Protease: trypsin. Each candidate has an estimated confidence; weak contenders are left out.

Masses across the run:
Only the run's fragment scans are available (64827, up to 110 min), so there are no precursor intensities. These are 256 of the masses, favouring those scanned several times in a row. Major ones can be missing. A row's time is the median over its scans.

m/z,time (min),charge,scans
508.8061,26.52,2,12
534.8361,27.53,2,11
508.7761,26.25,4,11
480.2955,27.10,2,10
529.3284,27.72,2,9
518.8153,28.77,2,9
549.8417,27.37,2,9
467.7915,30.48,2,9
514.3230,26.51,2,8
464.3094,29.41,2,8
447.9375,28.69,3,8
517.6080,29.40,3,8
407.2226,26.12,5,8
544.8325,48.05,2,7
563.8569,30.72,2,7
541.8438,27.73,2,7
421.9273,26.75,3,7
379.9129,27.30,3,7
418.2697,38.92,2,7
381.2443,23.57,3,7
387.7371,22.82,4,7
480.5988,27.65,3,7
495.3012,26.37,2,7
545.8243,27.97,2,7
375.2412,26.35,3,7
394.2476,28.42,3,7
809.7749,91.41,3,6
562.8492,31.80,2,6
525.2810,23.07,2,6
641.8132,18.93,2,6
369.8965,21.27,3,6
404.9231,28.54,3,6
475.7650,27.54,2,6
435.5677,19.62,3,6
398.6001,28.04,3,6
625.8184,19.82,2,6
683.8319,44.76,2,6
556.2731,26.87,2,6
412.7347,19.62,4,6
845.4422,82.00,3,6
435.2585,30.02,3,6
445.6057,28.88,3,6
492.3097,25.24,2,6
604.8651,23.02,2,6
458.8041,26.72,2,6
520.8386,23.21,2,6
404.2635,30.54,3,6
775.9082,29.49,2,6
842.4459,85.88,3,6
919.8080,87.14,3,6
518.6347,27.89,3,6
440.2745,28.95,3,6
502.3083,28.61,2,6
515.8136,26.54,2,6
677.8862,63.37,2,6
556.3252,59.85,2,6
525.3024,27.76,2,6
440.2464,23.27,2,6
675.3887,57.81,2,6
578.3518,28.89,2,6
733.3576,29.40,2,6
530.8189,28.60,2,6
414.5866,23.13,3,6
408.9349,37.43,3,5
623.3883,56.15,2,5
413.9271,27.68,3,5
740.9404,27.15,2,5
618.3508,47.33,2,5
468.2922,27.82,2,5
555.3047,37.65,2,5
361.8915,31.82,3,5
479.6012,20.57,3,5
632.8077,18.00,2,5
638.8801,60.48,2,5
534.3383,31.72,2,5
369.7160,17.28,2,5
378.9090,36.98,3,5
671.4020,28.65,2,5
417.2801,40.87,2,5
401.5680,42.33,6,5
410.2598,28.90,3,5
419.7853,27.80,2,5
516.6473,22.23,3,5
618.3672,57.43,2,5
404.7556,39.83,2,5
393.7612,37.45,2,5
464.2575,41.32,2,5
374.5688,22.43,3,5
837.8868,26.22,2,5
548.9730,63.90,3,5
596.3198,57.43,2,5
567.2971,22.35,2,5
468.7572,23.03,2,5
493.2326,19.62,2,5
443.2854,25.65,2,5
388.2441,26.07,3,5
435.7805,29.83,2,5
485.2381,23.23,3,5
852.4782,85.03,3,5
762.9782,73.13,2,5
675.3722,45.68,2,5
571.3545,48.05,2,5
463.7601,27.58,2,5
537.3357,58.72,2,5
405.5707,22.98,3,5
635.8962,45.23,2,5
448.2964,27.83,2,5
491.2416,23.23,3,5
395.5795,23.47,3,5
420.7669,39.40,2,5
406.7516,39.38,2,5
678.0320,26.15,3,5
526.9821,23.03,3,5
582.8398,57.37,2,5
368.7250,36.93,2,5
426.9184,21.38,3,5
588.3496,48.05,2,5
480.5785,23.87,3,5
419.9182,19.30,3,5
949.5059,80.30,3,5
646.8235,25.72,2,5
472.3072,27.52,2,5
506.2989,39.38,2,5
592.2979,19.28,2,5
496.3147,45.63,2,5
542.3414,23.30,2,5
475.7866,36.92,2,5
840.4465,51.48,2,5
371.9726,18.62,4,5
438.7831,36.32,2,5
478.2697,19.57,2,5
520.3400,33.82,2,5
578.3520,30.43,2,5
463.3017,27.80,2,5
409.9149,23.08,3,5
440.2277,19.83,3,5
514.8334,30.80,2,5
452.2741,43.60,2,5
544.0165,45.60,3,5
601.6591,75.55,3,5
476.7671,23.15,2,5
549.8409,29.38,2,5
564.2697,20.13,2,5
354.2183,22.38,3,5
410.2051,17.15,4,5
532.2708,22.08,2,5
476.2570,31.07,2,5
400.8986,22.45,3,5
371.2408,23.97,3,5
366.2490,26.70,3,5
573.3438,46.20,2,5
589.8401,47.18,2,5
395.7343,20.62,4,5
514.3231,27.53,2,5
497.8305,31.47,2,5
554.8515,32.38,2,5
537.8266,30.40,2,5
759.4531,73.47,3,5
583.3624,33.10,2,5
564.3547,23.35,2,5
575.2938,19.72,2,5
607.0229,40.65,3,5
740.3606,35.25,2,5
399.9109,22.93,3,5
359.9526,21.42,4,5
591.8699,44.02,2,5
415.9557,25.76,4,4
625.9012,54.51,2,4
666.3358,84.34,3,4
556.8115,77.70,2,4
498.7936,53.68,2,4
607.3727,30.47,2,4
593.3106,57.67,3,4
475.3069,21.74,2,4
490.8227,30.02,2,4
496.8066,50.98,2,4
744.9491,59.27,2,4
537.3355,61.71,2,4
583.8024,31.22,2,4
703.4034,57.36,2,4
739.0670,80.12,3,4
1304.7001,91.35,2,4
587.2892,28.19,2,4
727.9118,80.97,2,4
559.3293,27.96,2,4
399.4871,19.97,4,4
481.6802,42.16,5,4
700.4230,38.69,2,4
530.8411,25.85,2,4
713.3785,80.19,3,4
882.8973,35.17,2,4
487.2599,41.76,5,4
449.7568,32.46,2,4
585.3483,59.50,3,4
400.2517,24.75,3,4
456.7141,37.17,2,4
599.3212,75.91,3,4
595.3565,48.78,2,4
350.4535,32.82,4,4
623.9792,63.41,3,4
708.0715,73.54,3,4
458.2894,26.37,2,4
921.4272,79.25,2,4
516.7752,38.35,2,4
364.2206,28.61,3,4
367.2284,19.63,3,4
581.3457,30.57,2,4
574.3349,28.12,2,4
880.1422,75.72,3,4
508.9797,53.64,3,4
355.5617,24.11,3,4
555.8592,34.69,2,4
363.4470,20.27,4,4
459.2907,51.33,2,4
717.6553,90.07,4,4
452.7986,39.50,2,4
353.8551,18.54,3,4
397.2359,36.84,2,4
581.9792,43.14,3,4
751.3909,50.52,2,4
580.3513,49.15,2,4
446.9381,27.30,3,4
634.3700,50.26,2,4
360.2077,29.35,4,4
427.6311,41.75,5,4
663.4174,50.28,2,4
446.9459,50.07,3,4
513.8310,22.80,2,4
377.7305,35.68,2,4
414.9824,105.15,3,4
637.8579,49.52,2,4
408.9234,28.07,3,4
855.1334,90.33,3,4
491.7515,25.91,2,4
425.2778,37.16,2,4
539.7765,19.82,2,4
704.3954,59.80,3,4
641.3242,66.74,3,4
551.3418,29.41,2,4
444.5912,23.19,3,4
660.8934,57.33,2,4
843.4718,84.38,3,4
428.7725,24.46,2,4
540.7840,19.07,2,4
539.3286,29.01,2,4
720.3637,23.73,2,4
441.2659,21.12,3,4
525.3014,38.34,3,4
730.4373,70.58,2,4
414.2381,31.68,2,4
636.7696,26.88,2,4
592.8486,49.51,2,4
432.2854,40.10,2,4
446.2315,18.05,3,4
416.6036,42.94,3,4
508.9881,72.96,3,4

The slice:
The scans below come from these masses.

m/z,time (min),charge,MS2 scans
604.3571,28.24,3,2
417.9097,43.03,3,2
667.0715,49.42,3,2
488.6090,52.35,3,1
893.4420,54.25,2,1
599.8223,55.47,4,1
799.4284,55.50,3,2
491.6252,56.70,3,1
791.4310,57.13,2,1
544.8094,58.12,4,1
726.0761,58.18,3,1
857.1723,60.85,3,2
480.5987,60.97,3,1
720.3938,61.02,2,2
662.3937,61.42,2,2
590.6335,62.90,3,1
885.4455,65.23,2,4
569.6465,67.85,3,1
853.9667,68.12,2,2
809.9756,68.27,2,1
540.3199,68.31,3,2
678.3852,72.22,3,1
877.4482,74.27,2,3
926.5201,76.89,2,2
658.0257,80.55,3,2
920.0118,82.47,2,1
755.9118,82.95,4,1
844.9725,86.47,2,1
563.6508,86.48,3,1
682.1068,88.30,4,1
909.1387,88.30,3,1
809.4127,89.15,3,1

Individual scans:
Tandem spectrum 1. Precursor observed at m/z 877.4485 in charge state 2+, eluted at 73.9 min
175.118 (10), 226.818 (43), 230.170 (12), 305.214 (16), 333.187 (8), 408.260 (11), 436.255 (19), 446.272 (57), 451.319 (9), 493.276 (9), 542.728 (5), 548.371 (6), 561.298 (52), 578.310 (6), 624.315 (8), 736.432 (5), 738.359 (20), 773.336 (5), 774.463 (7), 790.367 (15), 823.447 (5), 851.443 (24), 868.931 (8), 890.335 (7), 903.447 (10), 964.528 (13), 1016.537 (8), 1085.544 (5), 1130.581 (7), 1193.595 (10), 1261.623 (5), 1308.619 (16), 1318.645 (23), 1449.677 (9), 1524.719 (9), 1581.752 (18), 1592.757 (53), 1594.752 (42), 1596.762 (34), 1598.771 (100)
What each peak is: 175.12 y1 +R | 333.19 y3 +TG | 446.27 y4 +I | 561.30 y5 +D | 790.37 y7 +ND | 903.45 y8 +I | 1016.54 y9 +I | 1130.58 y10 +N | 1261.62 y11 +M | 1318.65 y12 +G | 436.26 b1 +(+304.21)-M | 493.28 b2 +G | 624.32 b3 +M | 738.36 b4 +N | 851.44 b5 +I | 964.53 b6 +I | 1193.60 b8 +ND | 1308.62 b9 +D | 773.34 y7-17 | 408.26 a1 | 823.45 a5 | 868.93 precursor-17^2+ | 305.21 intact tag
Ranked matches:
1. (+304.21)-MGMNIINDDITGR	0.99

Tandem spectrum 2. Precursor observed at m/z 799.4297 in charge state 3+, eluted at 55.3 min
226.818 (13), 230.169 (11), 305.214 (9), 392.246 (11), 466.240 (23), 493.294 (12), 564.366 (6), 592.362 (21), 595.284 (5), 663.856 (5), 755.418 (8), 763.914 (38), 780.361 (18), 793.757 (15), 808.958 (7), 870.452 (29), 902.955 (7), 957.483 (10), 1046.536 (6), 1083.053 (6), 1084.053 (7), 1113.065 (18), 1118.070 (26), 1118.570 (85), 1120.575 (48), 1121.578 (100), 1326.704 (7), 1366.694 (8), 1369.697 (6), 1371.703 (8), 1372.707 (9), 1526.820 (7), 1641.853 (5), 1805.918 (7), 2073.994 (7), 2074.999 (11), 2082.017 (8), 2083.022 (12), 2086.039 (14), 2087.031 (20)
What each peak is: 466.24 y4 | 595.28 y5 +E | 780.36 y7 +GQ | 1326.70 y9 +NK(+304.21) | 663.86 y9^2+ | 1526.82 y11 +SI | 763.91 y11^2+ | 1641.85 y12 +D | 902.96 y13^2+ +Y | 392.25 b1 +(+304.21)-S | 493.29 b2 +T | 592.36 b3 +V | 755.42 b4 +Y | 870.45 b5 +D | 957.48 b6 +S | 808.96 b9^2+ +INK(+304.21) | 564.37 a3 | 793.76 precursor-17^3+ | 305.21 intact tag
Ranked matches:
1. (+304.21)-STVYDSINK(+304.21)GQEGSFR	0.99

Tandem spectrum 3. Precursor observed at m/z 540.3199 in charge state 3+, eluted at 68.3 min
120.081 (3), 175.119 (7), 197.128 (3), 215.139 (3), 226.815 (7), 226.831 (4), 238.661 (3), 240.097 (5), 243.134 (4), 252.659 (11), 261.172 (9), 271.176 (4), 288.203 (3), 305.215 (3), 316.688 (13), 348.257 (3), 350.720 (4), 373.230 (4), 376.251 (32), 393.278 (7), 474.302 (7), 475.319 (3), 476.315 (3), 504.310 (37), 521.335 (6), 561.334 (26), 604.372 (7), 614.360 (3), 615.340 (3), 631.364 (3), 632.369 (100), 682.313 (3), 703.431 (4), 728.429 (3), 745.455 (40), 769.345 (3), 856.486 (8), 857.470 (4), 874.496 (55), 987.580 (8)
What each peak is: 175.12 y1 +R | 288.20 y2 +I | 474.30 y4 +SV | 561.33 y5 +S | 316.69 y6^2+ +A | 373.23 y7^2+ +L | 376.25 b1 +(+304.21)-A | 504.31 b2 +Q | 632.37 b3 +Q | 745.46 b4 +I | 874.50 b5 +E | 987.58 b6 +L | 271.18 y2-17 | 614.36 b3-18 | 615.34 b3-17 | 728.43 b4-17 | 856.49 b5-18 | 857.47 b5-17 | 348.26 a1 | 476.32 a2 | 604.37 a3 | 215.14 IE-28 internal | 243.13 IE internal | 305.22 intact tag
Ranked matches:
1. (+304.21)-AQQIELASSVIR	0.99

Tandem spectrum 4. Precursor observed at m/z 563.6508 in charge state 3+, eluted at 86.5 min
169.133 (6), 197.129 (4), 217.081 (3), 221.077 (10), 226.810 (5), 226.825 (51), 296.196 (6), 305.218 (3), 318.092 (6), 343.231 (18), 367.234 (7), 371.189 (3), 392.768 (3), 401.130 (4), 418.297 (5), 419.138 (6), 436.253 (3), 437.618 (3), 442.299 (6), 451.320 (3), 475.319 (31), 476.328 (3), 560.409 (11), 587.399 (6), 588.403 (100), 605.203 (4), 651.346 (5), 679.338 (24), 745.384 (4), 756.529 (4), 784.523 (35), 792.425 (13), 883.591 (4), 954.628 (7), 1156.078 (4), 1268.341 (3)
What each peak is: 221.08 y2 +SD | 418.30 b1 +(+304.21)-L | 475.32 b2 +G | 588.40 b3 +I | 784.52 b5 +PV | 883.59 b6 +V | 954.63 b7 +A | 318.09 y3-17 | 419.14 y4-17 | 605.20 y6-17 | 560.41 a3 | 756.53 a5 | 169.13 PV-28 internal | 197.13 PV internal | 217.08 DT internal | 296.20 PVV internal | 367.23 GIPV internal | 371.19 AIAD internal
Ranked matches:
1. (+304.21)-LGIPVVAIADTNSD	0.99

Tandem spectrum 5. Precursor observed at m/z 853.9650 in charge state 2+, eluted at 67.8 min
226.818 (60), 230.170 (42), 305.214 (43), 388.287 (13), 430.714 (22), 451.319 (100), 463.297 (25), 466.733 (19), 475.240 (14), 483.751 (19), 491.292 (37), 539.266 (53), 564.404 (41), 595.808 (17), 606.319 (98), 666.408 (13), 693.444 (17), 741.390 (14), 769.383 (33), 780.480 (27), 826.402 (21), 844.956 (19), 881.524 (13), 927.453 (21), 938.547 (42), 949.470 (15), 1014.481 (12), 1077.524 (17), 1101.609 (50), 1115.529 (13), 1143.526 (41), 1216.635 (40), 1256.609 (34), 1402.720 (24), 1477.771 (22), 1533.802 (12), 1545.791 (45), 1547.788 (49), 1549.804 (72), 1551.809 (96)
What each peak is: 451.32 y1 +K(+304.21) | 564.40 y2 +L | 693.44 y3 +E | 780.48 y4 +S | 881.52 y5 +T | 938.55 y6 +G | 1101.61 y7 +Y | 1216.64 y8 +D | 491.29 b1 +(+304.21)-W | 606.32 b2 +D | 769.38 b3 +Y | 826.40 b4 +G | 927.45 b5 +T | 1014.48 b6 +S | 1143.53 b7 +E | 1256.61 b8 +L | 463.30 a1 | 741.39 a3 | 1115.53 a7 | 844.96 precursor-18^2+ | 305.21 intact tag
Ranked matches:
1. (+304.21)-WDYGTSELK(+304.21)	0.99

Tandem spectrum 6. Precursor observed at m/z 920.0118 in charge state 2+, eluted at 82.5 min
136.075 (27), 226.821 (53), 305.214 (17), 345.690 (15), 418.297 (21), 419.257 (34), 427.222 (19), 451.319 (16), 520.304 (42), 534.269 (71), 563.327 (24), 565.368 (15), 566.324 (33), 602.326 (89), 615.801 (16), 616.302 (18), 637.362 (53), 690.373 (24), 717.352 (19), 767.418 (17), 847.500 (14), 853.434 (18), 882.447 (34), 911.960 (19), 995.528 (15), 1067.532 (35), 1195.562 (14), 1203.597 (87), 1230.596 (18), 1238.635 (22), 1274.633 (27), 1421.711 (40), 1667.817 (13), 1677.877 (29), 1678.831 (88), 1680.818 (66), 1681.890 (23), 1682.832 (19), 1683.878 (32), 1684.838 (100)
What each peak is: 602.33 y5 | 1195.56 y10 | 1421.71 y12 +IL | 418.30 b1 +(+304.21)-L | 136.08 imm. Y | 305.21 intact tag
Ranked matches:
1. (+304.21)-LILTYEAEAENIR	0.90

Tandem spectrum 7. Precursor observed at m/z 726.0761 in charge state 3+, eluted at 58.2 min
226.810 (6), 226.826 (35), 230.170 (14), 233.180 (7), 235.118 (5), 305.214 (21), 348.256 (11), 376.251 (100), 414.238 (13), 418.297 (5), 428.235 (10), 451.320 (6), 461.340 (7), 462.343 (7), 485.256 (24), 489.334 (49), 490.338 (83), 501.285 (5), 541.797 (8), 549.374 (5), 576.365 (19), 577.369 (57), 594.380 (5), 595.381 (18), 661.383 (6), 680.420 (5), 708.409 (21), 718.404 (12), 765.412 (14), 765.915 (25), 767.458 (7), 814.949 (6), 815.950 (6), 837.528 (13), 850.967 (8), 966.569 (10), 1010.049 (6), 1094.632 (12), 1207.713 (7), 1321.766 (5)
What each peak is: 837.53 y7 | 966.57 y8 +E | 1094.63 y9 +Q | 1207.71 y10 +L | 1321.77 y11 +N | 418.30 b1 +(+304.21)-I | 661.38 b4 +GGE | 718.40 b5 +G | 428.24 b6^2+ +H | 485.26 b7^2+ +N | 541.80 b8^2+ +L | 305.21 intact tag
Ranked matches:
1. (+304.21)-IGGEGHNLQEHSVILIR	0.99

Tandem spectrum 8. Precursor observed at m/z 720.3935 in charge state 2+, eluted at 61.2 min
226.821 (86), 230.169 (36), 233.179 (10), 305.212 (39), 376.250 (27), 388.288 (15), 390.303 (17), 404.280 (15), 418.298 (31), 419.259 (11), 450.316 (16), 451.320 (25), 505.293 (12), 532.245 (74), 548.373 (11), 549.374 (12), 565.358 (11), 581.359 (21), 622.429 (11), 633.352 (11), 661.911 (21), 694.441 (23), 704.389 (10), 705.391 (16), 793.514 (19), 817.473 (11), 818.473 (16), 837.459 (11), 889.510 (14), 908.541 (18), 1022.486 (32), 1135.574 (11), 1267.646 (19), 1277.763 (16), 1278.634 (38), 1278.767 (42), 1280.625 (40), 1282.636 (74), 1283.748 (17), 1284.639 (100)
What each peak is: 532.25 y4 | 1022.49 y8 | 418.30 b1 +(+304.21)-I | 581.36 b2 +Y | 694.44 b3 +L | 793.51 b4 +V | 908.54 b5 +D | 390.30 a1 | 305.21 intact tag
Ranked matches:
1. (+304.21)-IYLVDQNDR	0.99

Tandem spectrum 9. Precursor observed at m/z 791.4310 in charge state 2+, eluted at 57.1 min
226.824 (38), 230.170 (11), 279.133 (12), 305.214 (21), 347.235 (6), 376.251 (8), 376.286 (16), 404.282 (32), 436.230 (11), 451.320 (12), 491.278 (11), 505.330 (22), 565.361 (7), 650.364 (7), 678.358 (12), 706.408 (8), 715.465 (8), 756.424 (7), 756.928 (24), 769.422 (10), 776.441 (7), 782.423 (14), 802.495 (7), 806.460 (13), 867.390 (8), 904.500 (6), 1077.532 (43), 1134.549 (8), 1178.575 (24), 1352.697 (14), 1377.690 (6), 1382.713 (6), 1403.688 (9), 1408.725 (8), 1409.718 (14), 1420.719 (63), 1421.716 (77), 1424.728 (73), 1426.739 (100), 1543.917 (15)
What each peak is: 436.23 y3 +FNR | 867.39 y7 | 1077.53 y9 +PL | 1178.58 y10 +T | 404.28 b1 +(+304.21)-V | 505.33 b2 +T | 715.47 b4 +PL | 802.50 b5 +S | 376.29 a1 | 782.42 precursor-18^2+ | 305.21 intact tag
Ranked matches:
1. (+304.21)-VTPLSQSEFNR	0.99

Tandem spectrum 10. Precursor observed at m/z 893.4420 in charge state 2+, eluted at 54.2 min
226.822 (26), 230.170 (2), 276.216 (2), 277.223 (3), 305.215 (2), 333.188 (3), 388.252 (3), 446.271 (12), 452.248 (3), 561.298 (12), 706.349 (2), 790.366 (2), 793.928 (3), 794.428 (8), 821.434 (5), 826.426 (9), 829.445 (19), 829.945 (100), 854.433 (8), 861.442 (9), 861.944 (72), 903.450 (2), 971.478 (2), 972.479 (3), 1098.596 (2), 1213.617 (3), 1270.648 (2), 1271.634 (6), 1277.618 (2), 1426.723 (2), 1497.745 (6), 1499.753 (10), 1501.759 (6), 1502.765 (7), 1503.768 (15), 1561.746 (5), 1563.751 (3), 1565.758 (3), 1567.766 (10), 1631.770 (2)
Relative to scan 1, the neutral mass is about 31.99 Da heavier. Recurring here: that scan's y3, y4, y5, y7 and y8.
What each peak is: 333.19 y3 +TGR | 446.27 y4 +I | 561.30 y5 +D | 790.37 y7 +ND | 903.45 y8 +I | 1277.62 y11 +M(+15.99)NI | 452.25 b1 +(+304.21)-M(+15.99) | 1213.62 y11-64 | 706.35 b4-64 | 861.44 precursor-64^2+ | 305.22 intact tag
Ranked matches:
1. (+304.21)-M(+15.99)GM(+15.99)NIINDDITGR	0.90

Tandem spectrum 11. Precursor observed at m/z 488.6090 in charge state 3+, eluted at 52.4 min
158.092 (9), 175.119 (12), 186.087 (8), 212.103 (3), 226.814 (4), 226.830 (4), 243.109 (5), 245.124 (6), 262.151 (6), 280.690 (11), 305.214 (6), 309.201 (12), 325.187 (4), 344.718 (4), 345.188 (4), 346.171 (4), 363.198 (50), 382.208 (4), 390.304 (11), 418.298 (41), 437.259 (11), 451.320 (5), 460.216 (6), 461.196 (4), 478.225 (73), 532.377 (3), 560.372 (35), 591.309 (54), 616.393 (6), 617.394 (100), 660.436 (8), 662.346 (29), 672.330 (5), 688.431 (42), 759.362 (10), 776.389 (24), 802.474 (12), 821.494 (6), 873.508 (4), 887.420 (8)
What each peak is: 175.12 y1 +R | 262.15 y2 +S | 363.20 y3 +T | 478.23 y4 +D | 591.31 y5 +L | 662.35 y6 +A | 776.39 y7 +N | 418.30 b1 +(+304.21)-L | 560.37 b3 +AA | 617.39 b4 +G | 688.43 b5 +A | 802.47 b6 +N | 873.51 b7 +A | 158.09 y1-17 | 245.12 y2-17 | 345.19 y3-18 | 346.17 y3-17 | 460.22 y4-18 | 461.20 y4-17 | 759.36 y7-17 | 887.42 y9-17 | 390.30 a1 | 532.38 a3 | 660.44 a5 | 186.09 AN internal | 243.11 GAN internal | 305.21 intact tag
Ranked matches:
1. (+304.21)-LAAGANALDTSR	0.99

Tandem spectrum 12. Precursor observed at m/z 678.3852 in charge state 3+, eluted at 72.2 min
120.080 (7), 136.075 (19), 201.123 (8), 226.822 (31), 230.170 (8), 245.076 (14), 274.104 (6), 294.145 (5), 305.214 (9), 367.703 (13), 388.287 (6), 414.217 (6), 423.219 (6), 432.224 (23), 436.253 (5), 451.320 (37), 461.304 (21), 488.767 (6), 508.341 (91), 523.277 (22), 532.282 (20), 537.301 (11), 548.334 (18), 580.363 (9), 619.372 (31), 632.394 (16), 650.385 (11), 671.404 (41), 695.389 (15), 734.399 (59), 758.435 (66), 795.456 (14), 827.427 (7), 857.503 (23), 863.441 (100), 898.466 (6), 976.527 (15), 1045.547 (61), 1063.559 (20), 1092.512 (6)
What each peak is: 451.32 y1 +K(+304.21) | 508.34 y2 +G | 671.40 y3 +Y | 758.44 y4 +S | 857.50 y5 +V | 461.30 b2 +(+304.21)-GV | 548.33 b3 +S | 619.37 b4 +A | 734.40 b5 +D | 863.44 b6 +Q(+0.98) | 976.53 b7 +I | 1063.56 b8 +S | 1045.55 b8-18 | 201.12 IS internal | 245.08 DQ(+0.98) internal | 274.10 SAD internal | 136.08 imm. Y | 305.21 intact tag
Ranked matches:
1. (+304.21)-GVSADQ(+0.98)ISIVSYGK(+304.21)	0.99

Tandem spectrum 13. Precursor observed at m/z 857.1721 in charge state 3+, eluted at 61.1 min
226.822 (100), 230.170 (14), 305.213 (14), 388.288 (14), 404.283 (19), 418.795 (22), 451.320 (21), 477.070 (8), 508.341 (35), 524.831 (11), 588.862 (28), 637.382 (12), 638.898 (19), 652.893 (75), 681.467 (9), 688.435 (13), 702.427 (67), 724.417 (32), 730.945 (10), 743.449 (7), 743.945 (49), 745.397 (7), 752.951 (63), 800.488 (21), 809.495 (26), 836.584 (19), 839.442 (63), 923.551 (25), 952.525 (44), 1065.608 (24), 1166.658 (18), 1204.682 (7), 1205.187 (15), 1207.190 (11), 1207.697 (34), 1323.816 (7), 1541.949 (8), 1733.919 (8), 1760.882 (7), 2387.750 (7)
What each peak is: 451.32 y1 +K(+304.21) | 508.34 y2 +G | 637.38 y3 +E | 724.42 y4 +S | 839.44 y5 +D | 952.53 y6 +I | 1065.61 y7 +I | 1166.66 y8 +T | 1733.92 y13 | 404.28 b1 +(+304.21)-V | 836.58 b2 +K(+304.21) | 418.80 b2^2+ | 524.83 b4^2+ +PN(+0.98) | 588.86 b5^2+ +Q | 652.89 b6^2+ +Q | 702.43 b7^2+ +V | 752.95 b8^2+ +T | 809.50 b9^2+ +I | 923.55 b11^2+ +ID | 743.95 b8-18^2+ | 800.49 b9-18^2+ | 305.21 intact tag
Ranked matches:
1. (+304.21)-VK(+304.21)PN(+0.98)QQVTIIDSEGK(+304.21)	0.90
2. (+304.21)-VK(+304.21)PNQ(+0.98)QVTIIDSEGK(+304.21)	0.05
Positional isomers that this scan does not fully resolve.

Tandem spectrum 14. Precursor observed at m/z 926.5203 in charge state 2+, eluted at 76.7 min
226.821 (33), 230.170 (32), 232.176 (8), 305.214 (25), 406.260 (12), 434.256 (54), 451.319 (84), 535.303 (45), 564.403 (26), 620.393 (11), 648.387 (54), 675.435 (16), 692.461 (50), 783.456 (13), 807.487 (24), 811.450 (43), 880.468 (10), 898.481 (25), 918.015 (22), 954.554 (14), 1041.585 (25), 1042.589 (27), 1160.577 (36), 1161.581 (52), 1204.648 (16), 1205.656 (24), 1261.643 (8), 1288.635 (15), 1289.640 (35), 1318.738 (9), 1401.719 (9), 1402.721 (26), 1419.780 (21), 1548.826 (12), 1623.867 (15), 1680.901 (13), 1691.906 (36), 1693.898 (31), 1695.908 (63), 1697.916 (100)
What each peak is: 451.32 y1 +K(+304.21) | 564.40 y2 +L | 692.46 y3 +Q | 807.49 y4 +D | 954.55 y5 +F | 1041.59 y6 +S | 1204.65 y7 +Y | 434.26 b1 +(+304.21)-E | 535.30 b2 +T | 648.39 b3 +L | 811.45 b4 +Y | 898.48 b5 +S | 1160.58 b7 +FD | 1288.64 b8 +Q | 1401.72 b9 +L | 675.44 y3-17 | 880.47 b5-18 | 406.26 a1 | 620.39 a3 | 783.46 a4 | 305.21 intact tag | 1042.59 y6 M+1
Ranked matches:
1. (+304.21)-ETLYSFDQLK(+304.21)	0.99

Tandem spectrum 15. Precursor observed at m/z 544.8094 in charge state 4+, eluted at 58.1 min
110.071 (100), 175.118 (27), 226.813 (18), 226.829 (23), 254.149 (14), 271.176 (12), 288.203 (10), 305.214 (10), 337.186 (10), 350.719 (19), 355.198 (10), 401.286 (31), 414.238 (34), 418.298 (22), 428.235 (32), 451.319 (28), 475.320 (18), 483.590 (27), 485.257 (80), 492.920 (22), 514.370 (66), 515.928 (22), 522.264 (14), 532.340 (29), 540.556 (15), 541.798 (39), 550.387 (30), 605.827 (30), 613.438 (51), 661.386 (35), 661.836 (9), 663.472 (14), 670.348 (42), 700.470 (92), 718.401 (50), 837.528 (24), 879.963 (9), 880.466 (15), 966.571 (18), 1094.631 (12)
The same neutral mass as scan 7, in a different charge state and at about the same time. Shared peaks include scan 7's b4, b5, b6^2+, b7^2+, b8^2+, y7, y8 and y9.
What each peak is: 175.12 y1 +R | 288.20 y2 +I | 401.29 y3 +L | 514.37 y4 +I | 613.44 y5 +V | 700.47 y6 +S | 837.53 y7 +H | 966.57 y8 +E | 1094.63 y9 +Q | 879.96 y16^2+ | 418.30 b1 +(+304.21)-I | 475.32 b2 +G | 532.34 b3 +G | 661.39 b4 +E | 718.40 b5 +G | 428.24 b6^2+ +H | 485.26 b7^2+ +N | 541.80 b8^2+ +L | 605.83 b9^2+ +Q | 670.35 b10^2+ +E | 492.92 b11^3+ +H | 271.18 y2-17 | 661.84 b10-17^2+ | 540.56 precursor-17^4+ | 110.07 imm. H | 305.21 intact tag | 880.47 y16^2+ M+1
Ranked matches:
1. (+304.21)-IGGEGHNLQEHSVILIR	0.99

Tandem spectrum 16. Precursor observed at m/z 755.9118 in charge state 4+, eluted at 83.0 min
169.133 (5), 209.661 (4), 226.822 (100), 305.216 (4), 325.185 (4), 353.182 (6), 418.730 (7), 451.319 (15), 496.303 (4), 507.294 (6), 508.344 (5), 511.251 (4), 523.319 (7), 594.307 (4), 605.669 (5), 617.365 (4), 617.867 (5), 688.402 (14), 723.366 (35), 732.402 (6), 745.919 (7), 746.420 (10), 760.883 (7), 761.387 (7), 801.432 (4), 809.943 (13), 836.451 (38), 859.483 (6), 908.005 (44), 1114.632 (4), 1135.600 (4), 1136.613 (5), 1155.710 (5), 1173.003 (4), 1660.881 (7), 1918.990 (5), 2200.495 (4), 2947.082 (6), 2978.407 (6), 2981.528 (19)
What each peak is: 496.30 y6^2+ | 617.37 y8^2+ +EI | 688.40 y10^2+ +AA | 745.92 y11^2+ +D | 809.94 y12^2+ +Q | 859.48 y13^2+ +V | 908.01 y14^2+ +P | 605.67 y14^3+ | 507.29 b2 +(+304.21)-AM | 723.37 b4 +SE | 836.45 b5 +L | 1135.60 b8 +LGE | 801.43 y12-17^2+ | 325.19 PVQ internal | 511.25 PVQDA internal | 305.22 intact tag | 617.87 y8^2+ M+1 | 746.42 y11^2+ M+1 | 1136.61 b8 M+1
Ranked matches:
1. (+304.21)-AMSELLGEAPVQDAAEIAAQNK(+304.21)R	0.99

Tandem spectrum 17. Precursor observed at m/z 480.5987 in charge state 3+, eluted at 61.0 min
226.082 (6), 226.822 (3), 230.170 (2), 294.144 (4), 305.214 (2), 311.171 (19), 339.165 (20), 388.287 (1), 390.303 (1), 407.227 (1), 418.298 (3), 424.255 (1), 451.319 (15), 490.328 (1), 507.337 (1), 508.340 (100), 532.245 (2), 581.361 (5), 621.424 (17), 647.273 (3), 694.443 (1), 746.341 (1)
Same neutral mass as scan 8, in a different charge state and at about the same time. The peaks in common include that scan's b1, b2, b3 and y4.
What each peak is: 532.25 y4 | 647.27 y5 +D | 746.34 y6 +V | 418.30 b1 +(+304.21)-I | 581.36 b2 +Y | 694.44 b3 +L | 390.30 a1 | 305.21 intact tag
Ranked matches:
1. (+304.21)-IYLVDQNDR	0.90

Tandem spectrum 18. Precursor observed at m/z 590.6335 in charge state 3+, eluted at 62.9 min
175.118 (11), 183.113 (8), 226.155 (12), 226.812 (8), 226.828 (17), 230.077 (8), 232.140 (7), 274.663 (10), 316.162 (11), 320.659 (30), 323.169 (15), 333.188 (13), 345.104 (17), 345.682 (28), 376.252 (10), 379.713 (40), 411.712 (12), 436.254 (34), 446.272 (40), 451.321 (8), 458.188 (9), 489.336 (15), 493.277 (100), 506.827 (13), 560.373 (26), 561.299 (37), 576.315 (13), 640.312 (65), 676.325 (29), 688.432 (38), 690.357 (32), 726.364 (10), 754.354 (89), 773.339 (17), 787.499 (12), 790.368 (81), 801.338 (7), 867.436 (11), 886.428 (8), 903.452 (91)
Compared with scan 10, this peptide measures about 15.99 Da lighter. Recurring here: that scan's y3, y4, y5, y7 and y8. Moved by the same mass: scan 10's b1 to 436.25.
What each peak is: 175.12 y1 +R | 232.14 y2 +G | 333.19 y3 +T | 446.27 y4 +I | 561.30 y5 +D | 676.33 y6 +D | 790.37 y7 +N | 903.45 y8 +I | 436.25 b1 +(+304.21)-M | 493.28 b2 +G | 640.31 b3 +M(+15.99) | 754.35 b4 +N | 867.44 b5 +I | 316.16 y3-17 | 773.34 y7-17 | 886.43 y8-17 | 576.32 b3-64 | 690.36 b4-64 | 726.36 a4 | 230.08 ND internal | 345.10 NDD internal | 458.19 INDD internal
Ranked matches:
1. (+304.21)-MGM(+15.99)NIINDDITGR	0.99

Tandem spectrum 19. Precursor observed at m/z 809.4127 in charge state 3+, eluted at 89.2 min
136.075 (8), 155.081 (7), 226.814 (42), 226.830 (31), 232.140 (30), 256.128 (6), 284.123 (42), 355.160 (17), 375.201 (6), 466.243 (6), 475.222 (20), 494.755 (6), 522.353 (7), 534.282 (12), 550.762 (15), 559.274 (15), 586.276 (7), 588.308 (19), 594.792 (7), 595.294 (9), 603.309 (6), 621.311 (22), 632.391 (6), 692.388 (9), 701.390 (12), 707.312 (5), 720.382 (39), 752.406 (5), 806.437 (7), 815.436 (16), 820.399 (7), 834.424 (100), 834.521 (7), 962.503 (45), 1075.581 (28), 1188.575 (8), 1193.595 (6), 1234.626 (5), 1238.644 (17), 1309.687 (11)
What each peak is: 232.14 y2 +GR | 475.22 y5 +GAD | 588.31 y6 +L | 701.39 y7 +L | 815.44 y8 +N | 962.50 y9 +F | 1075.58 y10 +L | 1238.64 y11 +Y | 1309.69 y12 +A | 534.28 b2 +(+304.21)-ND | 621.31 b3 +S | 720.38 b4 +V | 834.42 b5 +N | 1188.58 b9 | 603.31 b3-18 | 692.39 a4 | 155.08 PG internal | 284.12 PGE internal | 355.16 PGEA internal | 375.20 LFN internal | 136.08 imm. Y
Ranked matches:
1. (+304.21)-NDSVNPGEAYLFNLLGADGR	0.99

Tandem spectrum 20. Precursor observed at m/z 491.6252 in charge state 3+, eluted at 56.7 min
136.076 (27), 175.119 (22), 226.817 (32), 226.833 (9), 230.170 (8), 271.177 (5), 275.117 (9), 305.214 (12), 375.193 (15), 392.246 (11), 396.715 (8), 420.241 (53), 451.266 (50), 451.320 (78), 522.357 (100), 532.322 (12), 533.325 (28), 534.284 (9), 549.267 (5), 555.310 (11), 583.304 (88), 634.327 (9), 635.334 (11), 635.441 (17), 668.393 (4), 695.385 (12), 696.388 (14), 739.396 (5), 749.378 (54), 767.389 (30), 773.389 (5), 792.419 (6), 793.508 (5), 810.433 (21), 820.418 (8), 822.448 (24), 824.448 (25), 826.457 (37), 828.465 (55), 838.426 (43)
What each peak is: 451.32 y1 +K(+304.21) | 522.36 y2 +A | 635.44 y3 +L | 793.51 y5 +SA | 420.24 b1 +(+304.21)-D | 583.30 b2 +Y | 767.39 b4 +PS | 838.43 b5 +A | 749.38 b4-18 | 820.42 b5-18 | 392.25 a1 | 555.31 a2 | 739.40 a4 | 810.43 a5 | 136.08 imm. Y | 305.21 intact tag
Ranked matches:
1. (+304.21)-DYPSALAK(+304.21)	0.99

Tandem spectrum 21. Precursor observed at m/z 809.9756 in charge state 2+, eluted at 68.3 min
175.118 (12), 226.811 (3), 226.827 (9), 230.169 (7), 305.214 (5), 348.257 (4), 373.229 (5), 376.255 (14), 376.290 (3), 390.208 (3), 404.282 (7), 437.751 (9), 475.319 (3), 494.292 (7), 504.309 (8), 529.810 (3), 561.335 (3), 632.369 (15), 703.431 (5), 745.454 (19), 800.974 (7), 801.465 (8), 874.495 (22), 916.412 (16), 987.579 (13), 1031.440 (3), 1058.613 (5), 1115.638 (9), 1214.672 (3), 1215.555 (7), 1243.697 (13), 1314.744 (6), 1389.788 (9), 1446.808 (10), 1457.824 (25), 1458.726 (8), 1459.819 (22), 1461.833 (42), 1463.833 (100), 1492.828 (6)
The same neutral mass as scan 3, at another charge and at about the same time. Shared peaks include scan 3's b2, b3, b4, b5, b6, y1, y5 and y7^2+.
What each peak is: 175.12 y1 +R | 561.34 y5 | 373.23 y7^2+ +LA | 437.75 y8^2+ +E | 494.29 y9^2+ +I | 1115.64 y10 +Q | 1243.70 y11 +Q | 376.26 b1 +(+304.21)-A | 504.31 b2 +Q | 632.37 b3 +Q | 745.45 b4 +I | 874.50 b5 +E | 987.58 b6 +L | 1058.61 b7 +A | 1214.67 b9-18 | 348.26 a1 | 800.97 precursor-18^2+ | 801.47 precursor-17^2+ | 305.21 intact tag
Ranked matches:
1. (+304.21)-AQQIELASSVIR	0.99

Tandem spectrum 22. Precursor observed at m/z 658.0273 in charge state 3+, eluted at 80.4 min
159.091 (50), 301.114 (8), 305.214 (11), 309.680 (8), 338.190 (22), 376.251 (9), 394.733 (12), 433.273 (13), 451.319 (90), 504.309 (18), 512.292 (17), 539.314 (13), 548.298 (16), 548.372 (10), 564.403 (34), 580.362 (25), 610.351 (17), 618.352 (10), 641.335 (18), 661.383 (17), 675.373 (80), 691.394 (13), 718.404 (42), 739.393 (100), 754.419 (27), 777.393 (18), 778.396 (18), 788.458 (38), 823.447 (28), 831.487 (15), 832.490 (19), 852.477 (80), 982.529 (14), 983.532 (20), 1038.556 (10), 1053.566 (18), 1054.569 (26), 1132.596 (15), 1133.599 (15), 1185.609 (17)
What each peak is: 512.29 y4 | 641.34 y5 +E | 754.42 y6 +L | 982.53 y8 +EV | 1053.57 y9 +A | 433.27 b2 +(+304.21)-GA | 504.31 b3 +A | 618.35 b4 +N | 675.37 b5 +G | 788.46 b6 +L | 305.21 intact tag
Ranked matches:
1. (+304.21)-GAANGLMAEVLESHIR	0.98
Another precursor seems to contribute: (+304.21)-AYAEIWLDQEK(+304.21)/3 at m/z 658.70, with 451.32 y1 | 539.31 b2 | 580.36 y2 | 610.35 b3 | 739.39 b4 | 823.45 y4 | 852.48 b5 | 1038.56 b6

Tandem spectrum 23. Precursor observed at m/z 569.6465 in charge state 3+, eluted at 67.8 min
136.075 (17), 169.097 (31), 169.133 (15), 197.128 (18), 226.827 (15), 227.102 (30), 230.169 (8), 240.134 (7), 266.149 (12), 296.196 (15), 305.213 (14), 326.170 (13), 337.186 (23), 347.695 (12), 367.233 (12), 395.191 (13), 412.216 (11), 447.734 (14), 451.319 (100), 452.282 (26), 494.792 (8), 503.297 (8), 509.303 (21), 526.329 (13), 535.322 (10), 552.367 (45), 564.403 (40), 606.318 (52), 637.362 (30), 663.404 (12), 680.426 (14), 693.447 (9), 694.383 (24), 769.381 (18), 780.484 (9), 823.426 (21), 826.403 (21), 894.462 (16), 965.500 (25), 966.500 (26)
The same neutral mass as scan 5, in a different charge state and at about the same time. Recurring here: that scan's b2, b3, b4, y1, y2, y3 and y4.
What each peak is: 451.32 y1 +K(+304.21) | 564.40 y2 +L | 693.45 y3 +E | 780.48 y4 +S | 606.32 b2 +(+304.21)-WD | 769.38 b3 +Y | 826.40 b4 +G | 136.08 imm. Y | 305.21 intact tag
Ranked matches:
1. (+304.21)-WDYGTSELK(+304.21)	0.99
Another precursor seems to contribute: (+304.21)-FGQGEAAPVVAPAPAPAPEVQTK(+304.21)/5 at m/z 568.92, with 509.30 b2 | 552.37 y2 | 637.36 b3 | 680.43 y3 | 694.38 b4 | 823.43 b5 | 894.46 b6 | 965.50 b7

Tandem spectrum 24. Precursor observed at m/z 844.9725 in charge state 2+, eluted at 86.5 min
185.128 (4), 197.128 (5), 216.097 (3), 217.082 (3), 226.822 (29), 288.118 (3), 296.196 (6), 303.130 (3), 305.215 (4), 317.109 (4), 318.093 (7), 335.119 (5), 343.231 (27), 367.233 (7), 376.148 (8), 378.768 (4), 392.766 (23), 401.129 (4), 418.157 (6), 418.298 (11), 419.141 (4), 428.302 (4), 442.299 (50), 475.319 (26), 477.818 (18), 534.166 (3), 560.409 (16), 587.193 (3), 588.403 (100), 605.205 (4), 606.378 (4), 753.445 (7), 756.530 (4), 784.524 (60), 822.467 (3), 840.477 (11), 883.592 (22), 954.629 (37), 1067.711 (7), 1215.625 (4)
The same neutral mass as scan 4, at another charge and at about the same time. Shared peaks include scan 4's b1, b2, b3, b5, b6 and b7.
What each peak is: 335.12 y3 +NSD | 418.30 b1 +(+304.21)-L | 475.32 b2 +G | 588.40 b3 +I | 784.52 b5 +PV | 883.59 b6 +V | 954.63 b7 +A | 1067.71 b8 +I | 317.11 y3-18 | 318.09 y3-17 | 418.16 y4-18 | 419.14 y4-17 | 534.17 y5-17 | 605.21 y6-17 | 560.41 a3 | 756.53 a5 | 185.13 AI internal | 197.13 PV internal | 216.10 TN internal | 217.08 DT internal | 288.12 ADT internal | 296.20 PVV internal | 303.13 TNS internal | 367.23 GIPV internal | 305.22 intact tag
Ranked matches:
1. (+304.21)-LGIPVVAIADTNSD	0.99

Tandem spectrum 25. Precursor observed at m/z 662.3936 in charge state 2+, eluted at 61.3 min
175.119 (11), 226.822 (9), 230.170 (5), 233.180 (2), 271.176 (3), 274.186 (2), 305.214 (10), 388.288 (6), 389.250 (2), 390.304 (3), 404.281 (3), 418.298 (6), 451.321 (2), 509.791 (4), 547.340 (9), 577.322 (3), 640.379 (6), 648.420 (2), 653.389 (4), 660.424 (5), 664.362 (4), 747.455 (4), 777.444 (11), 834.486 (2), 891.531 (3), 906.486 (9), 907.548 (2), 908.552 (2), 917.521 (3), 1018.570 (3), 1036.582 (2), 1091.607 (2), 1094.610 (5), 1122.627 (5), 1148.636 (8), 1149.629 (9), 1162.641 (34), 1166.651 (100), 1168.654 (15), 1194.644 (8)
What each peak is: 175.12 y1 +R | 389.25 y3 +TL | 664.36 y6 +SST | 777.44 y7 +I | 906.49 y8 +E | 418.30 b1 +(+304.21)-L | 547.34 b2 +E | 660.42 b3 +I | 747.46 b4 +S | 834.49 b5 +S | 1036.58 b7 +TT | 271.18 y2-17 | 917.52 b6-18 | 1018.57 b7-18 | 390.30 a1 | 653.39 precursor-18^2+ | 305.21 intact tag
Ranked matches:
1. (+304.21)-LEISSTTLR	0.99

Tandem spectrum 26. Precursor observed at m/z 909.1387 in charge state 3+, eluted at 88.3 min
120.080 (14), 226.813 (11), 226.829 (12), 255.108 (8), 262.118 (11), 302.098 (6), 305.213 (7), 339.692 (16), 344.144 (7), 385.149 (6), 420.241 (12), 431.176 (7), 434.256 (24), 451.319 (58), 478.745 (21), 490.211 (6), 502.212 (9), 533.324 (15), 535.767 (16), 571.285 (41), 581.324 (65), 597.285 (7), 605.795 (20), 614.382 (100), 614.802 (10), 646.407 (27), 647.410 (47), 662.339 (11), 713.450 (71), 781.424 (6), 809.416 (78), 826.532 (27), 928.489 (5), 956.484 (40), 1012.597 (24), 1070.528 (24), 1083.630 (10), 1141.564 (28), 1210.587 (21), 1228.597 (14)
What each peak is: 451.32 y1 +K(+304.21) | 614.38 y2 +Y | 713.45 y3 +V | 826.53 y4 +I | 1012.60 y6 +GE | 1083.63 y7 +A | 434.26 b1 +(+304.21)-E | 581.32 b2 +F | 809.42 b4 +PM | 956.48 b5 +F | 1070.53 b6 +N | 1141.56 b7 +A | 1228.60 b8 +S | 1210.59 b8-18 | 781.42 a4 | 928.49 a5 | 262.12 FN internal | 302.10 DDA internal | 344.14 IDD internal | 431.18 SIDD internal | 490.21 PMFN internal | 120.08 imm. F | 305.21 intact tag
Ranked matches:
1. (+304.21)-EFPMFNASIDDAAGEIVYK(+304.21)	0.65
2. (+304.21)-EFPMFNASIDDAAGELVYK(+304.21)	0.35
Mass alone cannot separate the I and L versions.

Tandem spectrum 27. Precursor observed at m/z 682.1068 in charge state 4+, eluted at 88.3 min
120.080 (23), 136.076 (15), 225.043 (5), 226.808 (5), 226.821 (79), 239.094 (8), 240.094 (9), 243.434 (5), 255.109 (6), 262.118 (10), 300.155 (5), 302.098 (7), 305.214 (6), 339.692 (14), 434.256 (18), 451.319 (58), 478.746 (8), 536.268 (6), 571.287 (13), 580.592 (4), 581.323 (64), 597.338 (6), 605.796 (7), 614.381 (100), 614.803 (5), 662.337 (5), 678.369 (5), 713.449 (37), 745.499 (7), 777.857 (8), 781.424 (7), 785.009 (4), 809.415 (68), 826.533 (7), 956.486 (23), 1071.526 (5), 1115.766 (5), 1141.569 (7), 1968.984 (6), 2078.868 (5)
What each peak is: 451.32 y1 +K(+304.21) | 614.38 y2 +Y | 713.45 y3 +V | 826.53 y4 +I | 434.26 b1 +(+304.21)-E | 581.32 b2 +F | 678.37 b3 +P | 809.42 b4 +M | 956.49 b5 +F | 1141.57 b7 +NA | 781.42 a4 | 262.12 FN internal | 300.16 GEI internal | 302.10 DDA internal | 120.08 imm. F | 136.08 imm. Y | 305.21 intact tag
Ranked matches:
1. (+304.21)-EFPMFNASIDDAAGEIVYK(+304.21)	0.60
2. (+304.21)-EFPMFNASIDDAAGELVYK(+304.21)	0.35
Mass alone cannot separate the I and L versions.

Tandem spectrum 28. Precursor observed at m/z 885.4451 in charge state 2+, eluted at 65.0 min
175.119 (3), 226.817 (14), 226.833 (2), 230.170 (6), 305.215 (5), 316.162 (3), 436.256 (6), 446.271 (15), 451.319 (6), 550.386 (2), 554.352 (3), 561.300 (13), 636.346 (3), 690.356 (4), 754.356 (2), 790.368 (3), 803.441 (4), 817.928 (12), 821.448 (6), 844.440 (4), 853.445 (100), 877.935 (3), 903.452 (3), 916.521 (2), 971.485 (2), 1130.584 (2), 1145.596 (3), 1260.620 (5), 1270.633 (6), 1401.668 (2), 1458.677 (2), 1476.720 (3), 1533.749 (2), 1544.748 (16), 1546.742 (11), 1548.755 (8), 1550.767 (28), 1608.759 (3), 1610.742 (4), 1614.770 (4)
Same neutral mass as scan 18, at another charge, but 2 min later. Shared peaks include scan 18's b1, b4, y1, y4, y5, y7 and y8.
What each peak is: 175.12 y1 +R | 446.27 y4 +ITG | 561.30 y5 +D | 790.37 y7 +ND | 903.45 y8 +I | 1130.58 y10 +NI | 436.26 b1 +(+304.21)-M | 754.36 b4 +GM(+15.99)N | 316.16 y3-17 | 1270.63 y12-64 | 690.36 b4-64 | 803.44 b5-64 | 916.52 b6-64 | 1145.60 b8-64 | 1260.62 b9-64 | 853.45 precursor-64^2+ | 305.22 intact tag
Ranked matches:
1. (+304.21)-MGM(+15.99)NIINDDITGR	0.95

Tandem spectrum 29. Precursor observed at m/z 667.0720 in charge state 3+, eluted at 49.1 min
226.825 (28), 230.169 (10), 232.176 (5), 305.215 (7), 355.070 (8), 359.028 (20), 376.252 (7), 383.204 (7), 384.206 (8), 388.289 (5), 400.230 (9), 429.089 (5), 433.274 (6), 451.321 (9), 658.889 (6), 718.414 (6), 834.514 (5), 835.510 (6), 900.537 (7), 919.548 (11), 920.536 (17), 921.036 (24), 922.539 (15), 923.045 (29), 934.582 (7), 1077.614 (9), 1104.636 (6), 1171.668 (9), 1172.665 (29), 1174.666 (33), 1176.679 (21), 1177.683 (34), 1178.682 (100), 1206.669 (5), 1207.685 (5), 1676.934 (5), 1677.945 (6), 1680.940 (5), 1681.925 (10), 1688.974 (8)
What each peak is: 451.32 y1 +K(+304.21) | 1077.61 y7 | 376.25 b1 +(+304.21)-A | 718.41 b8^2+ | 305.22 intact tag
Ranked matches:
1. (+304.21)-ANK(+304.21)PSAEELK(+304.21)	0.90

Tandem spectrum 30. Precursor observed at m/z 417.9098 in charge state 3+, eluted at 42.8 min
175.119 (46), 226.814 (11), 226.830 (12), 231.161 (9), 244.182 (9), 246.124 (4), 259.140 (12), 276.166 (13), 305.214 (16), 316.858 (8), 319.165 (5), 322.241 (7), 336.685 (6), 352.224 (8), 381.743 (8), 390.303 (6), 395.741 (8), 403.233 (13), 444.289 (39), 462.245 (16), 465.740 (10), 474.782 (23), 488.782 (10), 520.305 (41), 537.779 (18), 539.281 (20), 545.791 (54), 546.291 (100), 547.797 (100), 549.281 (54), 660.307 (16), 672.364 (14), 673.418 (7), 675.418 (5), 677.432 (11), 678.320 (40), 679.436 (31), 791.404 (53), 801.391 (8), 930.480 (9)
What each peak is: 175.12 y1 +R | 276.17 y2 +T | 462.25 y3 +W | 549.28 y4 +S | 678.32 y5 +E | 791.40 y6 +I | 231.16 b1^2+ +(+304.21)-R | 352.22 b3^2+ +IE | 395.74 b4^2+ +S | 488.78 b5^2+ +W | 259.14 y2-17 | 660.31 y5-18 | 305.21 intact tag
Ranked matches:
1. (+304.21)-RIESWTR	0.99

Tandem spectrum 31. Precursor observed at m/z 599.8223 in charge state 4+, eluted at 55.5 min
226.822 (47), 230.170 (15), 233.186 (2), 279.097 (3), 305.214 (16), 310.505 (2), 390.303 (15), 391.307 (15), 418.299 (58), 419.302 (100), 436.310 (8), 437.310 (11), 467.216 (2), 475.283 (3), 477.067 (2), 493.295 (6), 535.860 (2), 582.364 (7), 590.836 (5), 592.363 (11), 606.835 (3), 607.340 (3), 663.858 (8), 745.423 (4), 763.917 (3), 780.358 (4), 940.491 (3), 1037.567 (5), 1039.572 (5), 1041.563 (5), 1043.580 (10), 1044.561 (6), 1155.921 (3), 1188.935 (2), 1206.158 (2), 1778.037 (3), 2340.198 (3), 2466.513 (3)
Same neutral mass as scan 2, in a different charge state and at about the same time. Shared peaks include that scan's b2, b3, y7, y9^2+ and y11^2+.
What each peak is: 780.36 y7 | 606.84 y8^2+ +K(+304.21) | 663.86 y9^2+ +N | 763.92 y11^2+ +SI | 493.30 b2 +(+304.21)-ST | 592.36 b3 +V | 475.28 b2-18 | 305.21 intact tag | 607.34 y8^2+ M+1
Ranked matches:
1. (+304.21)-STVYDSINK(+304.21)GQEGSFR	0.90

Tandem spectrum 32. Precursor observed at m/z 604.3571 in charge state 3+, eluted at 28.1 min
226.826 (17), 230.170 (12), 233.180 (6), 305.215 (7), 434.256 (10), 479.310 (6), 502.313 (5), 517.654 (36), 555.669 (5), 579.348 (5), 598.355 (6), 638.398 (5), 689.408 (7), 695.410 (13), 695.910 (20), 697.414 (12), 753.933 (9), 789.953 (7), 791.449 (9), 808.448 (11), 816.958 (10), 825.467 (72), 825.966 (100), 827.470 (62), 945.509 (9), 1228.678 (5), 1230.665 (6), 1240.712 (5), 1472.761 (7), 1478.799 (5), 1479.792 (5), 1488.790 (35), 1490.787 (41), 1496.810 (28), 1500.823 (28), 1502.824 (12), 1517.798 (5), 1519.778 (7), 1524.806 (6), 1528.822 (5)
What each peak is: 808.45 y6 | 945.51 y7 +H | 689.41 y8^2+ +K(+304.21) | 434.26 b1 +(+304.21)-E | 502.31 b3^2+ +K(+304.21)H | 598.36 precursor-18^3+ | 305.22 intact tag
Ranked matches:
1. (+304.21)-EK(+304.21)HK(+304.21)DGGAG	0.60

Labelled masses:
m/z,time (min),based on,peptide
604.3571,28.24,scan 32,(+304.21)-EK(+304.21)HK(+304.21)DGGAG (uncertain)
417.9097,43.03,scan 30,(+304.21)-RIESWTR
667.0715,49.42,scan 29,(+304.21)-ANK(+304.21)PSAEELK(+304.21)
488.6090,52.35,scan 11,(+304.21)-LAAGANALDTSR
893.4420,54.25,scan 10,(+304.21)-M(+15.99)GM(+15.99)NIINDDITGR
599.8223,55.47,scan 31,(+304.21)-STVYDSINK(+304.21)GQEGSFR
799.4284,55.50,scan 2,(+304.21)-STVYDSINK(+304.21)GQEGSFR
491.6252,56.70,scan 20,(+304.21)-DYPSALAK(+304.21)
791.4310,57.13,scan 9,(+304.21)-VTPLSQSEFNR
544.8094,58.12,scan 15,(+304.21)-IGGEGHNLQEHSVILIR
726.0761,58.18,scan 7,(+304.21)-IGGEGHNLQEHSVILIR
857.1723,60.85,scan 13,(+304.21)-VK(+304.21)PN(+0.98)QQVTIIDSEGK(+304.21) (site uncertain)
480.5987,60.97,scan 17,(+304.21)-IYLVDQNDR
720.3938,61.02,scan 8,(+304.21)-IYLVDQNDR
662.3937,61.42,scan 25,(+304.21)-LEISSTTLR
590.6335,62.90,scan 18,(+304.21)-MGM(+15.99)NIINDDITGR
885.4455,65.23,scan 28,(+304.21)-MGM(+15.99)NIINDDITGR
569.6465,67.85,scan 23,(+304.21)-WDYGTSELK(+304.21)
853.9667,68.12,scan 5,(+304.21)-WDYGTSELK(+304.21)
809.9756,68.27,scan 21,(+304.21)-AQQIELASSVIR
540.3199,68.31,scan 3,(+304.21)-AQQIELASSVIR
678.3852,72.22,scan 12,(+304.21)-GVSADQ(+0.98)ISIVSYGK(+304.21)
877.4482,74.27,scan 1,(+304.21)-MGMNIINDDITGR
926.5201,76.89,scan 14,(+304.21)-ETLYSFDQLK(+304.21)
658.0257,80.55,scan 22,(+304.21)-GAANGLMAEVLESHIR
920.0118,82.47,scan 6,(+304.21)-LILTYEAEAENIR
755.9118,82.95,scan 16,(+304.21)-AMSELLGEAPVQDAAEIAAQNK(+304.21)R
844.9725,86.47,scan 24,(+304.21)-LGIPVVAIADTNSD
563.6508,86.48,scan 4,(+304.21)-LGIPVVAIADTNSD
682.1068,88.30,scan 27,(+304.21)-EFPMFNASIDDAAGEIVYK(+304.21) (I or L uncertain)
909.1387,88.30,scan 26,(+304.21)-EFPMFNASIDDAAGEIVYK(+304.21) (I or L uncertain)
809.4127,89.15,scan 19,(+304.21)-NDSVNPGEAYLFNLLGADGR